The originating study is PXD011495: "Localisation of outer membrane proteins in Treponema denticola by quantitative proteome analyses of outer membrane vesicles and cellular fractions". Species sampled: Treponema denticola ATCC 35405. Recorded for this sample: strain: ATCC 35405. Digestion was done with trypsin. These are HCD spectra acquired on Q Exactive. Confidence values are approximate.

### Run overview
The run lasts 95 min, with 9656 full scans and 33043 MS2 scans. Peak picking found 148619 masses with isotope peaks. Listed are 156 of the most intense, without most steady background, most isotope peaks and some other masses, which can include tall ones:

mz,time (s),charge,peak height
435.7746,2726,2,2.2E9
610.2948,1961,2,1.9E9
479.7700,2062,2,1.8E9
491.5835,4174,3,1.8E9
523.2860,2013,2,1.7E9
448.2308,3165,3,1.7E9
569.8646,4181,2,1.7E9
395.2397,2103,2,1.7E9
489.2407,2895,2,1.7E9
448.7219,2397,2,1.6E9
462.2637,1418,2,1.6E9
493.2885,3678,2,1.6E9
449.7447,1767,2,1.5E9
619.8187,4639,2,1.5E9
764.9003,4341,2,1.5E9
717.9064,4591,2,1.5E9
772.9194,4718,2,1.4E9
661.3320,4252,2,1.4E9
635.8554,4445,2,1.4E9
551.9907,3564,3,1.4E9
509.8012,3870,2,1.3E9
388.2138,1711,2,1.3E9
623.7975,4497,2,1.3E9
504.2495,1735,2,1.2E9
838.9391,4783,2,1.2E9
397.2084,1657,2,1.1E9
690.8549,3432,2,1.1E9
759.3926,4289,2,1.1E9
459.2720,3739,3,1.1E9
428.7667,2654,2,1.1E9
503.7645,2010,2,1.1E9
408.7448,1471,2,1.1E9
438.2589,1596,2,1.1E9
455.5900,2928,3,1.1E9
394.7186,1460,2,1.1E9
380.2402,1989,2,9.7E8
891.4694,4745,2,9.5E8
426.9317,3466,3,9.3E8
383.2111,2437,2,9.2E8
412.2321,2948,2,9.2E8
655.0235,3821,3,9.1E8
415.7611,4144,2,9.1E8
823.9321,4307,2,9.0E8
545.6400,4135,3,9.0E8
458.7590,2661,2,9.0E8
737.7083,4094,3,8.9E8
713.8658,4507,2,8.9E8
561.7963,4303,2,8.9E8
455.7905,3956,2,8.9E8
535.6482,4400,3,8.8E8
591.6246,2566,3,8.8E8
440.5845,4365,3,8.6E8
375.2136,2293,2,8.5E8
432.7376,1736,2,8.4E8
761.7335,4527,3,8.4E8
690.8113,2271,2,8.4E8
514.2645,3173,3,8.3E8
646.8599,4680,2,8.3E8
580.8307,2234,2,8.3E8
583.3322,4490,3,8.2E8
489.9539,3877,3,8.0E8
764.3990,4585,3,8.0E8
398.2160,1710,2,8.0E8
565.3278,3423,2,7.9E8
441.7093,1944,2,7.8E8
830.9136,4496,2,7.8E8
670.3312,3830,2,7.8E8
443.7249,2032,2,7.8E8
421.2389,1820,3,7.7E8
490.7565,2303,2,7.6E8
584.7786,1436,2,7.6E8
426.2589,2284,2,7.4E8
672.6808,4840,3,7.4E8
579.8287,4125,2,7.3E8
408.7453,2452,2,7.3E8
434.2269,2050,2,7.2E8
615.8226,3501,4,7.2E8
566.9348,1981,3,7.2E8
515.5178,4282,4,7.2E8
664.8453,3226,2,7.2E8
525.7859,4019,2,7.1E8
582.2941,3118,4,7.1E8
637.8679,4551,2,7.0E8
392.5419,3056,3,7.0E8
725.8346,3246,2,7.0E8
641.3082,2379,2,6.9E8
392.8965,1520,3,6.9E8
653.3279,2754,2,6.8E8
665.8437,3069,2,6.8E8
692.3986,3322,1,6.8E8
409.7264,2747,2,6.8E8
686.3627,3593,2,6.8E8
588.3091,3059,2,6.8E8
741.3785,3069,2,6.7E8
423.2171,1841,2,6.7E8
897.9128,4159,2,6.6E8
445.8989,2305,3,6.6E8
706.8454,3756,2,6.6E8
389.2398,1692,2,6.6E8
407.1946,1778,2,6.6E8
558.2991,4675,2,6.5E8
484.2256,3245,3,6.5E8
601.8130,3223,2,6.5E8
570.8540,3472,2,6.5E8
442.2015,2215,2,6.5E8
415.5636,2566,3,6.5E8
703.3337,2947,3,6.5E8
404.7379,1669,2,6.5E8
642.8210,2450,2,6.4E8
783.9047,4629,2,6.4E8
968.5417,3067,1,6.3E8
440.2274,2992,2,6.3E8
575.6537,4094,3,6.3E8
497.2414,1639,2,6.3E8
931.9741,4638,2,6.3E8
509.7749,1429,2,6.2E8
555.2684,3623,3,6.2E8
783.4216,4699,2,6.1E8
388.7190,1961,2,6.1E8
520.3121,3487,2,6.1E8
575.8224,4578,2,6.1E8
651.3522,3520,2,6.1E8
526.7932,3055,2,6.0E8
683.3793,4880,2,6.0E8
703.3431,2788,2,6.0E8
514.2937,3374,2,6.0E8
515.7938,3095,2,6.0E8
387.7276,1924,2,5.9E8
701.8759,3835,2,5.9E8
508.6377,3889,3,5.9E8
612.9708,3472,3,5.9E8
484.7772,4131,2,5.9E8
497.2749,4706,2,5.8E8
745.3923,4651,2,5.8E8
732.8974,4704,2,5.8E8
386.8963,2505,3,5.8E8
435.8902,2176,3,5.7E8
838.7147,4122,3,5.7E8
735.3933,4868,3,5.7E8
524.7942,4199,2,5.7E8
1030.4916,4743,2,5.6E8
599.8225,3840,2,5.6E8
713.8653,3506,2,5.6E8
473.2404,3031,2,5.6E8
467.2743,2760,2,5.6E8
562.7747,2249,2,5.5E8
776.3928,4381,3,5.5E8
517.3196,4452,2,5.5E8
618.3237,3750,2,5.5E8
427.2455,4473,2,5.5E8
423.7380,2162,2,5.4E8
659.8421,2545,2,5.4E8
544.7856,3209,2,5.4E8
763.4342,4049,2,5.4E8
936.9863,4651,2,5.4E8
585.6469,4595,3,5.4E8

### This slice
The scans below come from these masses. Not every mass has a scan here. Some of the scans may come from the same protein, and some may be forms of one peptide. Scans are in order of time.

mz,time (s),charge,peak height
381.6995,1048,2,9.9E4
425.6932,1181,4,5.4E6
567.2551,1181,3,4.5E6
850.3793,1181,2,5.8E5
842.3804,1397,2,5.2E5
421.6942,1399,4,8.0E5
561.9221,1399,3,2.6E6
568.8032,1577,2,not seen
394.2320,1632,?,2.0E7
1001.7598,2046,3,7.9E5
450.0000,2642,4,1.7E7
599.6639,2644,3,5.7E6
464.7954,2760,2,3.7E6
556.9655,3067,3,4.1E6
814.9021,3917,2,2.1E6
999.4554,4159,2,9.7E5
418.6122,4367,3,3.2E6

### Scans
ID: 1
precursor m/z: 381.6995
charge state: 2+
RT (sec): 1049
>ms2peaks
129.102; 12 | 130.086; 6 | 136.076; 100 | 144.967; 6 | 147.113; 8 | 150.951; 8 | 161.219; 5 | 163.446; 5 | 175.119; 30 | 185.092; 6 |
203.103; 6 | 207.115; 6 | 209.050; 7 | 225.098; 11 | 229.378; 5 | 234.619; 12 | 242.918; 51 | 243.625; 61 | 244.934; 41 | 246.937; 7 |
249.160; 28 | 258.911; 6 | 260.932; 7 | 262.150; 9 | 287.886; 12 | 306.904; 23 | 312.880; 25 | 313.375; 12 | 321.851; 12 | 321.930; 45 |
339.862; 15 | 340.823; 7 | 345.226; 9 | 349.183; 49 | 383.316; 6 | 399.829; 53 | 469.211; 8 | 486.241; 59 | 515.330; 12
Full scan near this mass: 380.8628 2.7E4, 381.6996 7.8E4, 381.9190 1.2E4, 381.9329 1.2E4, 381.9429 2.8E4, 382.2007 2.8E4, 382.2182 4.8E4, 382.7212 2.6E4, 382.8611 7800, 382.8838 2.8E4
Peptide matches: no reliable match

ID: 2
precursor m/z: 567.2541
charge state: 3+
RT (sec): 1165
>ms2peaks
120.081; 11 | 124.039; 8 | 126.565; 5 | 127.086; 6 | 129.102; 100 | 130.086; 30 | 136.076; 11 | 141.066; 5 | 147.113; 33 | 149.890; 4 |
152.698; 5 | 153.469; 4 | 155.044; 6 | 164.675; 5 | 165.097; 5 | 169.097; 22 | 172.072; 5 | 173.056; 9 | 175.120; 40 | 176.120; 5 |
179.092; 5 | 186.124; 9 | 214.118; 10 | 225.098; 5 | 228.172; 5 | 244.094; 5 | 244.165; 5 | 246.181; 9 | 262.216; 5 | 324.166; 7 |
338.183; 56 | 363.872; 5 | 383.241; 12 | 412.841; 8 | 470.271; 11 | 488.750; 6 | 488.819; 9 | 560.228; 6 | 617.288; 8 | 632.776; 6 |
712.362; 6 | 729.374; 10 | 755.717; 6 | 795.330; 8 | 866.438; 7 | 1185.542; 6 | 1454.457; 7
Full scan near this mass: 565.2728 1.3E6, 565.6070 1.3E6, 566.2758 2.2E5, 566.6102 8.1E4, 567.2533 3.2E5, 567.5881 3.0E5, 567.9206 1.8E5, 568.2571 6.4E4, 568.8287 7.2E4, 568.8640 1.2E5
Peptide matches:
- VNGM(ox)QC(cam)QHC(cam)VSHVK (99%)
Ion assignments:
y1-H2O 129.102
y1-NH3 130.086
y1 147.113
a2 186.124
b2 214.118
y2-H2O 228.172
y2 246.181
internal VSH 324.166
y3 383.241
y4 470.271
y8-H2O++ 488.750
y6 729.374
y7 866.438

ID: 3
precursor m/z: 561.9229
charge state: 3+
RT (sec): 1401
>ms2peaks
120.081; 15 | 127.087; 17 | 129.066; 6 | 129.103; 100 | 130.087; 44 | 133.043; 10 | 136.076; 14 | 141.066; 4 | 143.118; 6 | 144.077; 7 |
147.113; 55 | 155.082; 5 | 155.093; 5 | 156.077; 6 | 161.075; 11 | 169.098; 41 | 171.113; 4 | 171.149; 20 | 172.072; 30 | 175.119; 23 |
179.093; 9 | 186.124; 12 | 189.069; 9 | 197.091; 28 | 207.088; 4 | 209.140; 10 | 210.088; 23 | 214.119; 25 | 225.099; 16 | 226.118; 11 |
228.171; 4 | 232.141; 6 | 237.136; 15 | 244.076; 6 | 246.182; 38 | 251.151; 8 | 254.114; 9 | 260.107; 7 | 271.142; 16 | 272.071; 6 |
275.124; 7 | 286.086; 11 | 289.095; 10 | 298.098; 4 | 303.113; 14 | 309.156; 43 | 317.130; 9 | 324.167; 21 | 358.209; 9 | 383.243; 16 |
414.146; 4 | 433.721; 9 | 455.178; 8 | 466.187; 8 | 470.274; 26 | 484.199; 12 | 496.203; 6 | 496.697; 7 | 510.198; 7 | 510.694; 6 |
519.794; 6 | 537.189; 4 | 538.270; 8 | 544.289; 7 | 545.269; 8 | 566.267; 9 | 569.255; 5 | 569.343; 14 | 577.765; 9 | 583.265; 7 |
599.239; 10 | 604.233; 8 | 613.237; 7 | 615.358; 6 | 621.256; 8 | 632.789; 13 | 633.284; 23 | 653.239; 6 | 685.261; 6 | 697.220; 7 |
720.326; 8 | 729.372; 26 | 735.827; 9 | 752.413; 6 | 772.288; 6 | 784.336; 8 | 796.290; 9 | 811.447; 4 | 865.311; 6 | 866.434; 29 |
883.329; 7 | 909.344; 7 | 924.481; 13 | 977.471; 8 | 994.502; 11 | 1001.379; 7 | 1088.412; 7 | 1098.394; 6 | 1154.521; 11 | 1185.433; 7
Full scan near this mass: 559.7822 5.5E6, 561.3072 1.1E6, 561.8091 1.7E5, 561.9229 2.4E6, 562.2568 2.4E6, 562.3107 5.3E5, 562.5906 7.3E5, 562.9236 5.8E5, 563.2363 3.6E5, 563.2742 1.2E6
Against scan 2, the neutral mass is about 15.99 Da lighter. Recurring here: scan 2's b2, y1, y2, y3, y4, y6 and y7.
Peptide matches:
- VNGMQC(cam)QHC(cam)VSHVK (99%)
Ion assignments:
y1-H2O 129.103
y1-NH3 130.087
immonium C(cam) 133.043
y1 147.113
a2 186.124
b2-NH3 197.091
b2 214.119
y2-H2O 228.171
y2 246.182
b3-NH3 254.114
b3 271.142
internal NGM 303.113
internal GMQ 317.130
internal VSH 324.167
y3 383.243
y7++ 433.721
y4 470.274
internal HC(cam)VS 484.199
y9-NH3++ 569.255
y5 569.343
y9++ 577.765
b10-NH3++ 599.239
y10-H2O++ 632.789
y10-NH3++ 633.284
y6 729.372
y12++ 735.827
y13-NH3++ 784.336
y7 866.434
y8-NH3 977.471
y8 994.502
b9-NH3 1098.394
y9 1154.521

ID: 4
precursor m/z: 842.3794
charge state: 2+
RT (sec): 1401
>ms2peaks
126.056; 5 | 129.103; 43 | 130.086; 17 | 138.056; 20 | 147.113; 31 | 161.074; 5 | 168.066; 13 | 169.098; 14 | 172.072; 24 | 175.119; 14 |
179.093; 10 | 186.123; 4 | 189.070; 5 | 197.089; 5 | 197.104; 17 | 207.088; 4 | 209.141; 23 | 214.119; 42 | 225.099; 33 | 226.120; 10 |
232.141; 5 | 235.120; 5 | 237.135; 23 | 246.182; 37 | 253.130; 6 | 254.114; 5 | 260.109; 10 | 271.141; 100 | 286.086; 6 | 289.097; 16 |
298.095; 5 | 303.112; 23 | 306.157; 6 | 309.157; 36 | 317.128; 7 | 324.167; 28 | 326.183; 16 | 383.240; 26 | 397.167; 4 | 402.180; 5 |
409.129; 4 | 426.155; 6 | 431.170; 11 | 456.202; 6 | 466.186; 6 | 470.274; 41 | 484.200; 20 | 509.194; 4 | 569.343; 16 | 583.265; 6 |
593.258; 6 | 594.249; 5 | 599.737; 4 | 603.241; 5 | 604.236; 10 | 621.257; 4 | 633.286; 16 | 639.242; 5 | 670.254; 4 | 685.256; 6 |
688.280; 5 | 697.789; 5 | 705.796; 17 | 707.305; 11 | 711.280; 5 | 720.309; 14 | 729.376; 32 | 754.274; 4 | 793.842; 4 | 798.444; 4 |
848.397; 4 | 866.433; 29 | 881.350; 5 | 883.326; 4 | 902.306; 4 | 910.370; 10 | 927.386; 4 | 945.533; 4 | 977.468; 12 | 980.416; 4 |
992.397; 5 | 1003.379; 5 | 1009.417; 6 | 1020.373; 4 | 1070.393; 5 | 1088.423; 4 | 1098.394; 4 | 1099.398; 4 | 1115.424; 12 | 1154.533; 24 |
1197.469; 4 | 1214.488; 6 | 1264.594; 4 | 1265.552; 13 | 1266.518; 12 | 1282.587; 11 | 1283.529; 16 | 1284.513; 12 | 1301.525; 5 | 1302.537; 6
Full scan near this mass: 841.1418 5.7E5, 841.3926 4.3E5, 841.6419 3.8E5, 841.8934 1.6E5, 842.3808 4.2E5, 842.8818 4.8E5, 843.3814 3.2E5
The same neutral mass as scan 3, in a different charge state and at about the same time. The peaks in common include scan 3's y1, y2, y3, y4, y5, y6, y7 and y9.
Peptide matches:
- VNGMQC(cam)QHC(cam)VSHVK (99%)
Ion assignments:
y1-H2O 129.103
y1-NH3 130.086
y1 147.113
internal GM-CO 161.074
internal NG 172.072
a2 186.123
internal GM 189.070
b2-NH3 197.089
internal SH-CO 197.104
internal SH-H2O 207.088
internal HV-CO 209.141
b2 214.119
internal SH 225.099
internal HV 237.135
y2 246.182
b3-H2O 253.130
b3-NH3 254.114
internal MQ 260.109
b3 271.141
internal QC(cam) 289.097
internal NGM 303.112
internal VSH-H2O 306.157
internal GMQ 317.128
internal VSH 324.167
y3 383.240
internal HC(cam)V 397.167
b4 402.180
internal C(cam)QH 426.155
internal NGMQ 431.170
y4 470.274
internal HC(cam)VS 484.200
y5 569.343
y10-NH3++ 633.286
b12-NH3++ 711.280
y6 729.376
y7 866.433
y8-NH3 977.468
b9-NH3 1098.394
b9-NH3 M+1 1099.398
b9 1115.424
y9 1154.533
b10-NH3 1197.469
b10 1214.488
y10-NH3 1265.552
y10 1282.587
b11 1301.525
b11 M+1 1302.537

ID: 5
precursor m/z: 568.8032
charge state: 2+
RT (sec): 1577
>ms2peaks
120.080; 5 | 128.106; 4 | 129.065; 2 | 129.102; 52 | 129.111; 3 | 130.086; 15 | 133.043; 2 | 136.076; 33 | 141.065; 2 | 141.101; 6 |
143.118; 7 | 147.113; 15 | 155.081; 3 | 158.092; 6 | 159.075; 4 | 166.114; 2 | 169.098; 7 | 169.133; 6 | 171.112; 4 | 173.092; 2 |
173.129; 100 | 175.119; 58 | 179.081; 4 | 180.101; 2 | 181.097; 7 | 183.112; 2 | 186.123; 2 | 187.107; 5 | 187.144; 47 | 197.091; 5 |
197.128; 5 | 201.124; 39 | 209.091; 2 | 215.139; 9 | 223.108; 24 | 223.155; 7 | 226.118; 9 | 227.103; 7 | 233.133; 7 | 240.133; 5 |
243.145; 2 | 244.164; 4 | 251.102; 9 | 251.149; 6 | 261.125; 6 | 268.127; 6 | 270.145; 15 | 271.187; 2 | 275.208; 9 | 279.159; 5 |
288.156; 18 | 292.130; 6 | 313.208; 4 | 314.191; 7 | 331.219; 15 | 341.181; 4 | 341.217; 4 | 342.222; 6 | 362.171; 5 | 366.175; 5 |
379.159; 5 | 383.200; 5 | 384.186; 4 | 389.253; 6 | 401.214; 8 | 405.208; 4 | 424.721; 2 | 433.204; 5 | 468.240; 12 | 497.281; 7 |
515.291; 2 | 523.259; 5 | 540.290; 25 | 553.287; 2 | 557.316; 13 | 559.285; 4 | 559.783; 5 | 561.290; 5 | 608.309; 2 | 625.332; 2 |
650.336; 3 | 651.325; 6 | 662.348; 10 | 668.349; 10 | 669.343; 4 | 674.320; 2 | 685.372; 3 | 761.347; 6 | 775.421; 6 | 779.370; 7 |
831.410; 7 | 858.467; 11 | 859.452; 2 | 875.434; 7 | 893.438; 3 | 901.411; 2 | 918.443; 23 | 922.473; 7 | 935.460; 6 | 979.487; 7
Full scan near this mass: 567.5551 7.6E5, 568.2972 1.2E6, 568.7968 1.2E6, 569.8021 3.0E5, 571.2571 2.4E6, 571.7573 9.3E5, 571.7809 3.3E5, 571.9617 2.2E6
Peptide matches:
- TIM(ox)LTGDNKK (90%)
- SLSYQPERR with an M+1 precursor (5%)
Another sequence also explains some of the peaks.
Ion assignments, taking the likeliest candidate:
y1-H2O 129.102
y1-NH3 130.086
y1 147.113
a2 187.144
b2-H2O 197.128
b2 215.139
y2 275.208
b3 362.171
y3 389.253
y5 561.290
y6 662.348
y7 775.421
y8-CH4SO 858.467
y8 922.473

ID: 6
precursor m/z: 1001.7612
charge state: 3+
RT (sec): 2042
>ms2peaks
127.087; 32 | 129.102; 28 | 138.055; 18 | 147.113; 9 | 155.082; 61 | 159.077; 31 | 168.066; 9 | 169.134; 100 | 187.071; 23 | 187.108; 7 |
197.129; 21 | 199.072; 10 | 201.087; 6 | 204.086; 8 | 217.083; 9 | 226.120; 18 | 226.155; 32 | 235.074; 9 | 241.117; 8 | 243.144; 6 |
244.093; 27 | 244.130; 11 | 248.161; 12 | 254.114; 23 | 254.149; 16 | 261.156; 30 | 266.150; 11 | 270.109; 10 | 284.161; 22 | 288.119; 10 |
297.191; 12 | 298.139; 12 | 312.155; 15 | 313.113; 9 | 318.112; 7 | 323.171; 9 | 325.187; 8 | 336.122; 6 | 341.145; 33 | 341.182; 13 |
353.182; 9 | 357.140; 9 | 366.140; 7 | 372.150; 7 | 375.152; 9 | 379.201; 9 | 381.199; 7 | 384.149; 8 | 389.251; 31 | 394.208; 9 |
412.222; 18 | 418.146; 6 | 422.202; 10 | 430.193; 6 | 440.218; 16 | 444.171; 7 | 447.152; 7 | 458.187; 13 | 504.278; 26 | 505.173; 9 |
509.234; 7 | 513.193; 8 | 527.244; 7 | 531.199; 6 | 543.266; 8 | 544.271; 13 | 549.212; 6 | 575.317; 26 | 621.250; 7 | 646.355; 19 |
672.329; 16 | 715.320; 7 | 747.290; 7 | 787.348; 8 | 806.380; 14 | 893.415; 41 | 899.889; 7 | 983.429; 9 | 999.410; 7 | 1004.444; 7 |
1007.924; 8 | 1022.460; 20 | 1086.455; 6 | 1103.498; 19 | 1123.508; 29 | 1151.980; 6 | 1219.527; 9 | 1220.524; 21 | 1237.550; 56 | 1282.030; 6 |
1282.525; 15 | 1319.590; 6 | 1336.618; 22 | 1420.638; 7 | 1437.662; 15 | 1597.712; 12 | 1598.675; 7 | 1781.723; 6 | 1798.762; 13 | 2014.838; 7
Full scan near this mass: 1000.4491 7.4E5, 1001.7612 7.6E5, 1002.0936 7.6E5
Peptide matches:
- DAGPVSSSSAESESNC(cam)TVNTESC(cam)AADKNK with an M+1 precursor (99%)
Ion assignments:
internal GP-CO 127.087
y1-H2O 129.102
y1 147.113
internal GP 155.082
a2 159.077
internal PV-CO 169.134
b2 187.071
internal VS 187.108
internal PV 197.129
internal ES-H2O 199.072
internal AE 201.087
internal ES 217.083
internal AGP 226.120
y2-H2O 243.144
b3 244.093
y2-NH3 244.130
internal GPV 254.149
y2 261.156
internal PVS-H2O 266.150
internal SAE-H2O 270.109
internal PVS 284.161
internal SAE 288.119
internal AGPV 325.187
b4 341.145
internal GPVS 341.182
internal SSAE 375.152
y3 389.251
a5 412.222
b5-H2O 422.202
b5 440.218
y4 504.278
b6-H2O 509.234
b6 527.244
y5 575.317
y6 646.355
y7 806.380
y8 893.415
y16++ 899.889
y18-NH3++ 999.410
y9-H2O 1004.444
y18++ 1007.924
y9 1022.460
y10 1123.508
y11-H2O 1219.527
y11-NH3 1220.524
y11 1237.550
y24++ 1282.030
y24++ M+1 1282.525
y12-NH3 1319.590
y12 1336.618
y13-NH3 1420.638
y13 1437.662
y14 1597.712
y16-NH3 1781.723
y16 1798.762
y18 2014.838

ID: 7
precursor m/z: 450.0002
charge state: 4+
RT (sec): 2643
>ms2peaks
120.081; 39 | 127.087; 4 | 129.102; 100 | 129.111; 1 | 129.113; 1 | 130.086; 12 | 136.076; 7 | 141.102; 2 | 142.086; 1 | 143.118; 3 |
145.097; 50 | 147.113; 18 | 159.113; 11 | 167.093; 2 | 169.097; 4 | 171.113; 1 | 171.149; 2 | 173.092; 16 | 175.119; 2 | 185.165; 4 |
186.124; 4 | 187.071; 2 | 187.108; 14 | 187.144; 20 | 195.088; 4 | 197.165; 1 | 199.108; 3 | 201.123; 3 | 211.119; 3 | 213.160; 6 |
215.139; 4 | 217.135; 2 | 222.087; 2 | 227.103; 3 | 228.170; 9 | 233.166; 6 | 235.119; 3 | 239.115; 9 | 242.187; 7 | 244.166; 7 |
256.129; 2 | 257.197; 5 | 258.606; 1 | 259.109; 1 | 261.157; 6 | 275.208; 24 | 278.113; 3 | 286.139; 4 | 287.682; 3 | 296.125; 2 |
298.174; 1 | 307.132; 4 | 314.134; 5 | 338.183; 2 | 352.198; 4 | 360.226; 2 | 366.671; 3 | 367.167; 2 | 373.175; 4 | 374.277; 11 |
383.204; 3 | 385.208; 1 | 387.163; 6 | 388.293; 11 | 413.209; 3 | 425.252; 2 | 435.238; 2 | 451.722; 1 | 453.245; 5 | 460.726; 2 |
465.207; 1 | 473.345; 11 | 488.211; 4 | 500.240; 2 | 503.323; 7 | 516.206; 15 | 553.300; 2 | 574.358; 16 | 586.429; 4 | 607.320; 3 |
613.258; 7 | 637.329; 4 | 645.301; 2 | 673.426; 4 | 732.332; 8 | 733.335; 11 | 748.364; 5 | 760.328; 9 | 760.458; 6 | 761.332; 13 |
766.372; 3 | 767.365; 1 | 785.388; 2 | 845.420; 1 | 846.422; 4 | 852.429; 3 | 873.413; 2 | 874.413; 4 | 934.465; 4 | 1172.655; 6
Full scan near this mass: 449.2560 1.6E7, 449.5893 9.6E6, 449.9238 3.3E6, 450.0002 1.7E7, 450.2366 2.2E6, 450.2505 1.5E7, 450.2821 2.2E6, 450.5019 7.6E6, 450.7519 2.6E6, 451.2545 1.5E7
Peptide matches:
- TATITHPESVSVADLKK (99%)
Ion assignments:
y1-H2O 129.102
y1-NH3 130.086
a2 145.097
y1 147.113
b2 173.092
b3-H2O 256.129
y2-H2O 257.197
y2 275.208
internal VAD 286.139
y5++ 287.682
internal PES-H2O 296.125
internal PES 314.134
internal ITH 352.198
internal SVAD 373.175
y3 388.293
internal TITH 453.245
b9-H2O++ 460.726
internal THPE 465.207
y4 503.323
y5 574.358
b6-H2O 607.320
y6 673.426
y7 760.458
y11 1172.655

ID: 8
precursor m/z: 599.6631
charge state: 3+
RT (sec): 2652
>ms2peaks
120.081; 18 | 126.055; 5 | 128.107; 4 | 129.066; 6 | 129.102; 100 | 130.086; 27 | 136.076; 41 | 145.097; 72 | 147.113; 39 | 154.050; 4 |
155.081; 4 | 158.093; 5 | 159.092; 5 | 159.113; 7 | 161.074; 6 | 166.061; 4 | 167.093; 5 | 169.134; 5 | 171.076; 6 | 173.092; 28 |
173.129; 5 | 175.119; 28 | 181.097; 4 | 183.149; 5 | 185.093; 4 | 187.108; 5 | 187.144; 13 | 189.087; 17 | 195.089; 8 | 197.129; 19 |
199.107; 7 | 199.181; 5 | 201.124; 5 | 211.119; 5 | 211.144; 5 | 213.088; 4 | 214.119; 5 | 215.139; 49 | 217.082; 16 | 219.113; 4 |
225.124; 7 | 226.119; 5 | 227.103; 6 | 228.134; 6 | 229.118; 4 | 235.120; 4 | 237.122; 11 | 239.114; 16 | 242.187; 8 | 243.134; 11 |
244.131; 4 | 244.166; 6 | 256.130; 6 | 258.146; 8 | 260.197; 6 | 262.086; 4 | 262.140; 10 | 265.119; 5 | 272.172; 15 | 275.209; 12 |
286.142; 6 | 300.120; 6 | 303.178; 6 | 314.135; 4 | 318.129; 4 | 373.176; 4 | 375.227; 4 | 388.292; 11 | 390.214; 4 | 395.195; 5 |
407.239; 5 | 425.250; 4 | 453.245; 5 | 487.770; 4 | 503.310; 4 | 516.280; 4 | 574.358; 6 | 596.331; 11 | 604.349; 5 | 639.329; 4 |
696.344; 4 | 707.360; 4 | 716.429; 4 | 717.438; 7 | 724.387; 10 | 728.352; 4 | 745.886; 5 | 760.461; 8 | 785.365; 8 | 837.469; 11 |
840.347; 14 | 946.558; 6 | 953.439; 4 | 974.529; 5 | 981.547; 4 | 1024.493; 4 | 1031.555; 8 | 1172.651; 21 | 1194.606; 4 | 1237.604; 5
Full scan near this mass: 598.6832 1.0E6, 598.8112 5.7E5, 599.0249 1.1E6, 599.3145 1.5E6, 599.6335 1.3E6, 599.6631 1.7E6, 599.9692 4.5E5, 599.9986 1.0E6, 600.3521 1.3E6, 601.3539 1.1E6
Same neutral mass as scan 7, in a different charge state and at about the same time. The peaks in common include that scan's b2, y1, y2, y3, y5, y7 and y11.
Peptide matches:
- TATITHPESVSVADLKK (99%)
Ion assignments:
y1-H2O 129.102
y1-NH3 130.086
a2 145.097
y1 147.113
b2-H2O 155.081
b2 173.092
b3-H2O 256.130
internal SVA 258.146
y2 275.209
internal VAD 286.142
internal PES 314.135
y3 388.292
internal TITH 453.245
y5 574.358
b14-H2O++ 696.344
y7 760.461
y9 946.558
y11 1172.651

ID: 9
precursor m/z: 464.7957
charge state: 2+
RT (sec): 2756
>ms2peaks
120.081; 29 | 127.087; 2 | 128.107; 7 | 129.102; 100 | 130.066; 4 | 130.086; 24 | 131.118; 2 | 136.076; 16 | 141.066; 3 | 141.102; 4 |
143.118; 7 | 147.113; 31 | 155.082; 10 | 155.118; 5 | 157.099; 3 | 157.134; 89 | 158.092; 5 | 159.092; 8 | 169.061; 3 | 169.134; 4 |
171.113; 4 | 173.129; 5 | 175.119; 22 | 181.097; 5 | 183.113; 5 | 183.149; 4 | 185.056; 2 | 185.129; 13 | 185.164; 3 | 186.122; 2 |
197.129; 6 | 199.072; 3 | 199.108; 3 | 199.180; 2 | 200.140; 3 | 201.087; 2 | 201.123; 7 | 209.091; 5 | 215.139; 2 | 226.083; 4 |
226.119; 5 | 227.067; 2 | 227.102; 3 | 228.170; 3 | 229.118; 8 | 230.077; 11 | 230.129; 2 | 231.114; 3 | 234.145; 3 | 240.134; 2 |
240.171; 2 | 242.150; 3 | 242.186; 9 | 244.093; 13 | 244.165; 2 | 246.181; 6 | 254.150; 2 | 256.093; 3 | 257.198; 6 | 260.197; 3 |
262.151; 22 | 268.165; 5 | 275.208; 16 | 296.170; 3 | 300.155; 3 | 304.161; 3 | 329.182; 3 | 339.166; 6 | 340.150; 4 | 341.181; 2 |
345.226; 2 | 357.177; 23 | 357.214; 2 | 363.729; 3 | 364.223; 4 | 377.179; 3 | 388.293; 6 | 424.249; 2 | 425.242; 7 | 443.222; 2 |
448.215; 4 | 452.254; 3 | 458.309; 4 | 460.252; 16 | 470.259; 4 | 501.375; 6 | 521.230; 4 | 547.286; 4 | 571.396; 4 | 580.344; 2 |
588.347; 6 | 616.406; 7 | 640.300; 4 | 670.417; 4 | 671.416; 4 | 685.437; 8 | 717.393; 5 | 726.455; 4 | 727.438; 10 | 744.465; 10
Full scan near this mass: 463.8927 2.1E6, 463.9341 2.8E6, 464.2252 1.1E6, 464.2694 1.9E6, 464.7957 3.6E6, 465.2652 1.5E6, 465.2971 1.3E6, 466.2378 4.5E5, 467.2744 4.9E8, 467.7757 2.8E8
Peptide matches:
- NLEALKIK (50%)
- NELALKIK (15%)
These differ by one swap of neighbours.
Ion assignments, taking the likeliest candidate:
y1-H2O 129.102
y1-NH3 130.086
y1 147.113
a2 200.140
y2-H2O 242.186
y2 260.197
a3 329.182
b3-H2O 339.166
b3-NH3 340.150
b3 357.177
y3 388.293
y4 501.375

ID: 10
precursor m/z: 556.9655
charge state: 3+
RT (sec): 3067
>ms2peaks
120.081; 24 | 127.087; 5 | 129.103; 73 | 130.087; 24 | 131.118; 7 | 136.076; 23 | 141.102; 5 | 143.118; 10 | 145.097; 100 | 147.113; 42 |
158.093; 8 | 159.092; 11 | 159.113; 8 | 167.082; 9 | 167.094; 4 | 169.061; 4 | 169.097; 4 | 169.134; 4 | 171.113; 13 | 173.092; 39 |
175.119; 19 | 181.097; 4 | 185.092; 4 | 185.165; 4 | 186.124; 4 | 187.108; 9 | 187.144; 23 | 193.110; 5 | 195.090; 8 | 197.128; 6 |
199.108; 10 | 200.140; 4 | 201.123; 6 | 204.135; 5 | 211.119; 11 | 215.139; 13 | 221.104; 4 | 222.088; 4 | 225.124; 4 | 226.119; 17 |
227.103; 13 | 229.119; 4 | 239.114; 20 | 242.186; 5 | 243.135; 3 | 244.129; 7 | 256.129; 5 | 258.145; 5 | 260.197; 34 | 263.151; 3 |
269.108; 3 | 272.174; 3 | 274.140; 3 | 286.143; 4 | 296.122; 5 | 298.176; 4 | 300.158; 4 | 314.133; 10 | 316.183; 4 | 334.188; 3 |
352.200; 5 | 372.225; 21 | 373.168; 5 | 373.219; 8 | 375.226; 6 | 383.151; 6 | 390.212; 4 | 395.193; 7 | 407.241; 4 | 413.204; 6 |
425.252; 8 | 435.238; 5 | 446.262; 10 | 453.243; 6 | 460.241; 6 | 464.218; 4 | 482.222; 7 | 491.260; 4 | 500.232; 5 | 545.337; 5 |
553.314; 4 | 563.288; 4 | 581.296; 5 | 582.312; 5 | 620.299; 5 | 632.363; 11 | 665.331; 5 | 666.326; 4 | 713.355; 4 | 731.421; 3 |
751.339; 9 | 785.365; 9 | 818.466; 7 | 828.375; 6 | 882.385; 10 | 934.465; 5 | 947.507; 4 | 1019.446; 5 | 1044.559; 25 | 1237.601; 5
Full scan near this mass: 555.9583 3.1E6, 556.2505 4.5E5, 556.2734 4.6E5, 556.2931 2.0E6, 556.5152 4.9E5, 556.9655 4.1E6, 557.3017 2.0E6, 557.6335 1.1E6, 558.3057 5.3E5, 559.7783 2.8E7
Relative to scan 8, this peptide measures about 128.09 Da lighter. Recurring here: scan 8's b2 and y1. Shifted by that mass: that scan's y3 to 260.197 (y2 here), y5 to 446.262 (y4 here), y7 to 632.363 (y6 here), y9 to 818.466 (y8 here), y11 to 1044.559 (y10 here).
Peptide matches:
- TATITHPESVSVADLK (99%)
Ion assignments:
y1-H2O 129.103
y1-NH3 130.087
a2 145.097
y1 147.113
b2 173.092
y2-H2O 242.186
b3-H2O 256.129
internal SVA 258.145
y2 260.197
b3 274.140
internal VAD 286.143
internal PES-H2O 296.122
internal ADL 300.158
internal PES 314.133
internal ITH-H2O 334.188
internal ITH 352.200
y3 375.226
internal PESV 413.204
y4 446.262
internal TITH 453.243
internal PESVS 500.232
y11-H2O++ 582.312
y6 632.363
y8 818.466
y9 947.507
y10 1044.559

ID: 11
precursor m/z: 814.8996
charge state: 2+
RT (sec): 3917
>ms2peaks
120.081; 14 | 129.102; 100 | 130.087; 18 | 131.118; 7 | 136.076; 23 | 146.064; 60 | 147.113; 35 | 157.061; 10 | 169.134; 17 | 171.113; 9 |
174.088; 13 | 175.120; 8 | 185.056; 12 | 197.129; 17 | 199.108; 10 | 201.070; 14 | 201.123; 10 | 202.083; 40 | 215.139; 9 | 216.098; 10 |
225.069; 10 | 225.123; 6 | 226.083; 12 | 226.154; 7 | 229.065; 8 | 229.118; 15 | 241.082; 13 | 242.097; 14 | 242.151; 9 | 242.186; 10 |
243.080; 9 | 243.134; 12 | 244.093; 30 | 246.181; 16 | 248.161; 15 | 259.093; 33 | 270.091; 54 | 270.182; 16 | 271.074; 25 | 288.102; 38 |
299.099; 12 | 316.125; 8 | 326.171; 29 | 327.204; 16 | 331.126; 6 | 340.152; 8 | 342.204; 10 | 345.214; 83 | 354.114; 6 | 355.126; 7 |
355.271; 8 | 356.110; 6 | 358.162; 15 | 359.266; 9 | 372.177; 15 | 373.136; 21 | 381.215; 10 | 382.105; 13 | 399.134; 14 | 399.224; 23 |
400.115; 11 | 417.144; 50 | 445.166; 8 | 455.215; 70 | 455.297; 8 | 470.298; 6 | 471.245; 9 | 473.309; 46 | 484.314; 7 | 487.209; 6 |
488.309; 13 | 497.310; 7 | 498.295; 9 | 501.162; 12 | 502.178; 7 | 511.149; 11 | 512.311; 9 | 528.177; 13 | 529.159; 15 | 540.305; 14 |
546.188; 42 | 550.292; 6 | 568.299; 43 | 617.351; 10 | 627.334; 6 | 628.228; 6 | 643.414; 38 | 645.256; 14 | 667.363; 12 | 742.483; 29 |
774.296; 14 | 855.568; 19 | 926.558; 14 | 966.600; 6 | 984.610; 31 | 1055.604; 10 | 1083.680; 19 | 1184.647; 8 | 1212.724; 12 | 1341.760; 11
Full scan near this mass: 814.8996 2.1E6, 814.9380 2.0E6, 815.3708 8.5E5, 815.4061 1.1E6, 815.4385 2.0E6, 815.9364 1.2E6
Peptide matches:
- NSNEEEIPVEEIVK (90%)
Ion assignments:
y1-H2O 129.102
y1-NH3 130.087
y1 147.113
a2 174.088
b2-NH3 185.056
b2 202.083
y2 246.181
b3-NH3 299.099
b3 316.125
y3 359.266
b4 445.166
y4-H2O 470.298
y4 488.309
y5 617.351
y8 926.558
y9 1055.604
y10 1184.647

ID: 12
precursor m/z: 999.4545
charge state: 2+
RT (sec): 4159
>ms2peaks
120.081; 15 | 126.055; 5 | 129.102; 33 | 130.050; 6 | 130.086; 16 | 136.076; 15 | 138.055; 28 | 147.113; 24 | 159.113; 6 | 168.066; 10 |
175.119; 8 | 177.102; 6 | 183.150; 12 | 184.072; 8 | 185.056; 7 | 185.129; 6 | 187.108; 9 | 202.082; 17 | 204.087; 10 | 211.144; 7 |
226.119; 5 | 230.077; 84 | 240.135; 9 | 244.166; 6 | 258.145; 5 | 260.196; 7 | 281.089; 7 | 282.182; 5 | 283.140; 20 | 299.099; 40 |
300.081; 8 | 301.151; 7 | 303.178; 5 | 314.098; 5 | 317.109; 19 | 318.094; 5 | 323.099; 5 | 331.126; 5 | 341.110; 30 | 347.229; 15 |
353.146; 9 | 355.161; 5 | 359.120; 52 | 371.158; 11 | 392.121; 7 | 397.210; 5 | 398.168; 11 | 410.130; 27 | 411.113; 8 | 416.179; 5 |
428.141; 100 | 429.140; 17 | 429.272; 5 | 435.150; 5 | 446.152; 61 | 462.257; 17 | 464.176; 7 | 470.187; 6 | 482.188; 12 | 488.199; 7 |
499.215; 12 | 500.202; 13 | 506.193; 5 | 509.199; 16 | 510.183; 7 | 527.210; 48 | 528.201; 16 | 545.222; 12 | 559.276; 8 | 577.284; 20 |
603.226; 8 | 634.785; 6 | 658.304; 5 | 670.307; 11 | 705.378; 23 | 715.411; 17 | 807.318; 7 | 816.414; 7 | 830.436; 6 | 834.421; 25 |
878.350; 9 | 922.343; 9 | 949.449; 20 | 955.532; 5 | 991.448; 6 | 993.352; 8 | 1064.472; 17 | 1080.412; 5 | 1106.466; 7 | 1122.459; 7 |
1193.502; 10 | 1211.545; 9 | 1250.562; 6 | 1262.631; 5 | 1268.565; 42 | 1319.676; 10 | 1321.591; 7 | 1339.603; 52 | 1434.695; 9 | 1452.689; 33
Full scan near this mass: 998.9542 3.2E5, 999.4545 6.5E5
Peptide matches: unassigned

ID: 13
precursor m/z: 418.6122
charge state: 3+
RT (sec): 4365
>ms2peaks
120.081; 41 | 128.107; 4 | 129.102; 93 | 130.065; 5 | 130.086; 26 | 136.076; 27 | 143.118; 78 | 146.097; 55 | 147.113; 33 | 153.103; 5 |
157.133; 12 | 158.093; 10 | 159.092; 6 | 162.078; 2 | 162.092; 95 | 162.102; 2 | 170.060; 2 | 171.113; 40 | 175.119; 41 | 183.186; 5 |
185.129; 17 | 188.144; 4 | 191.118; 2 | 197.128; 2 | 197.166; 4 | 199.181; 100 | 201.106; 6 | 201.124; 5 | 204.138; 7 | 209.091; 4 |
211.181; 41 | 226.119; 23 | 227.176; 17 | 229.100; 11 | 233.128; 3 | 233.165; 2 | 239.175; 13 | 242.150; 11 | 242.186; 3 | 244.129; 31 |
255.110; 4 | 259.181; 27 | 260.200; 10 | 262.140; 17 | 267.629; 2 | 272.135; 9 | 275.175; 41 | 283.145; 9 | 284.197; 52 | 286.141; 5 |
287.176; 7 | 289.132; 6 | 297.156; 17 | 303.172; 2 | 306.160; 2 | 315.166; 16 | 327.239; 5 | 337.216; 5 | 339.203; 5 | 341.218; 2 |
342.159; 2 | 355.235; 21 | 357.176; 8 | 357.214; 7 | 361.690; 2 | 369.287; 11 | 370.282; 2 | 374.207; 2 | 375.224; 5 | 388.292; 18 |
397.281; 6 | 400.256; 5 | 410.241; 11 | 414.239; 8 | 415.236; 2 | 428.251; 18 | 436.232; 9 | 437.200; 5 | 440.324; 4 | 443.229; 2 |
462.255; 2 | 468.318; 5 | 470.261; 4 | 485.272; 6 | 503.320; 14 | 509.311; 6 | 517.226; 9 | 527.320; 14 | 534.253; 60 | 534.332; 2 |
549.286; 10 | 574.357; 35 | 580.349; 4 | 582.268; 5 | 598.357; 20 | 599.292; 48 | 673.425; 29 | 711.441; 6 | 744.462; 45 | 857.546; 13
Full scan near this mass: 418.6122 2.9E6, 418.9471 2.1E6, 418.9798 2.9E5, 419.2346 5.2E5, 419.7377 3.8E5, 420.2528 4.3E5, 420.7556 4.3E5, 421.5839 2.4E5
Peptide matches:
- LIGIIAVADKIK (99%)
Ion assignments:
y1-H2O 129.102
y1-NH3 130.086
y1 147.113
a2 199.181
b2 227.176
internal AVA 242.150
y2-H2O 242.186
y2 260.200
b3 284.197
internal VAD 286.141
internal ADK 315.166
y6++ 337.216
internal GIIA 355.235
internal AVAD 357.176
internal DKI 357.214
a4 369.287
y3-H2O 370.282
y3 388.292
b4 397.281
internal ADKI 428.251
y4 503.320
y5 574.357
y6 673.425
y7 744.462
y8 857.546

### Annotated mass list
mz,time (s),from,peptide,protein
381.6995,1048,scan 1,not assigned,-
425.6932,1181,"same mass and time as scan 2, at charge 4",VNGM(ox)QC(cam)QHC(cam)VSHVK,P-type Cu(2+) transporter (Q73RS7)
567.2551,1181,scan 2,VNGM(ox)QC(cam)QHC(cam)VSHVK,P-type Cu(2+) transporter (Q73RS7)
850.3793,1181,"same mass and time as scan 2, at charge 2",VNGM(ox)QC(cam)QHC(cam)VSHVK,P-type Cu(2+) transporter (Q73RS7)
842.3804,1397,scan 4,VNGMQC(cam)QHC(cam)VSHVK,P-type Cu(2+) transporter (Q73RS7)
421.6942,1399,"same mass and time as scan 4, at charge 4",VNGMQC(cam)QHC(cam)VSHVK,P-type Cu(2+) transporter (Q73RS7)
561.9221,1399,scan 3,VNGMQC(cam)QHC(cam)VSHVK,P-type Cu(2+) transporter (Q73RS7)
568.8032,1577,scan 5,TIM(ox)LTGDNKK,P-type Cu(2+) transporter (Q73RS7)
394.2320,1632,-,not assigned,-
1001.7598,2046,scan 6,DAGPVSSSSAESESNC(cam)TVNTESC(cam)AADKNK with an M+1 precursor,P-type Cu(2+) transporter (Q73RS7)
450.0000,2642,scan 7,TATITHPESVSVADLKK,P-type Cu(2+) transporter (Q73RS7)
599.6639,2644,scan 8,TATITHPESVSVADLKK,P-type Cu(2+) transporter (Q73RS7)
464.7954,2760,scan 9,NLEALKIK (uncertain),"P-type Cu(2+) transporter (Q73RS7), if the peptide is right"
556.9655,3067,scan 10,TATITHPESVSVADLK,P-type Cu(2+) transporter (Q73RS7)
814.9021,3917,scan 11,NSNEEEIPVEEIVK,P-type Cu(2+) transporter (Q73RS7)
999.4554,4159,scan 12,not assigned,-
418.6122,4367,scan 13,LIGIIAVADKIK,P-type Cu(2+) transporter (Q73RS7)

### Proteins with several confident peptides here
- Scans 2, 3, 4, 5, 6, 7, 8, 10, 11 and 13: 7 peptides of P-type Cu(2+) transporter (TDE_0008, Q73RS7). These scans cover residues 266-279, 592-603, 620-629, 792-820, 833-846 and 865-881 of its 891 residues. Scan 9 may belong here too.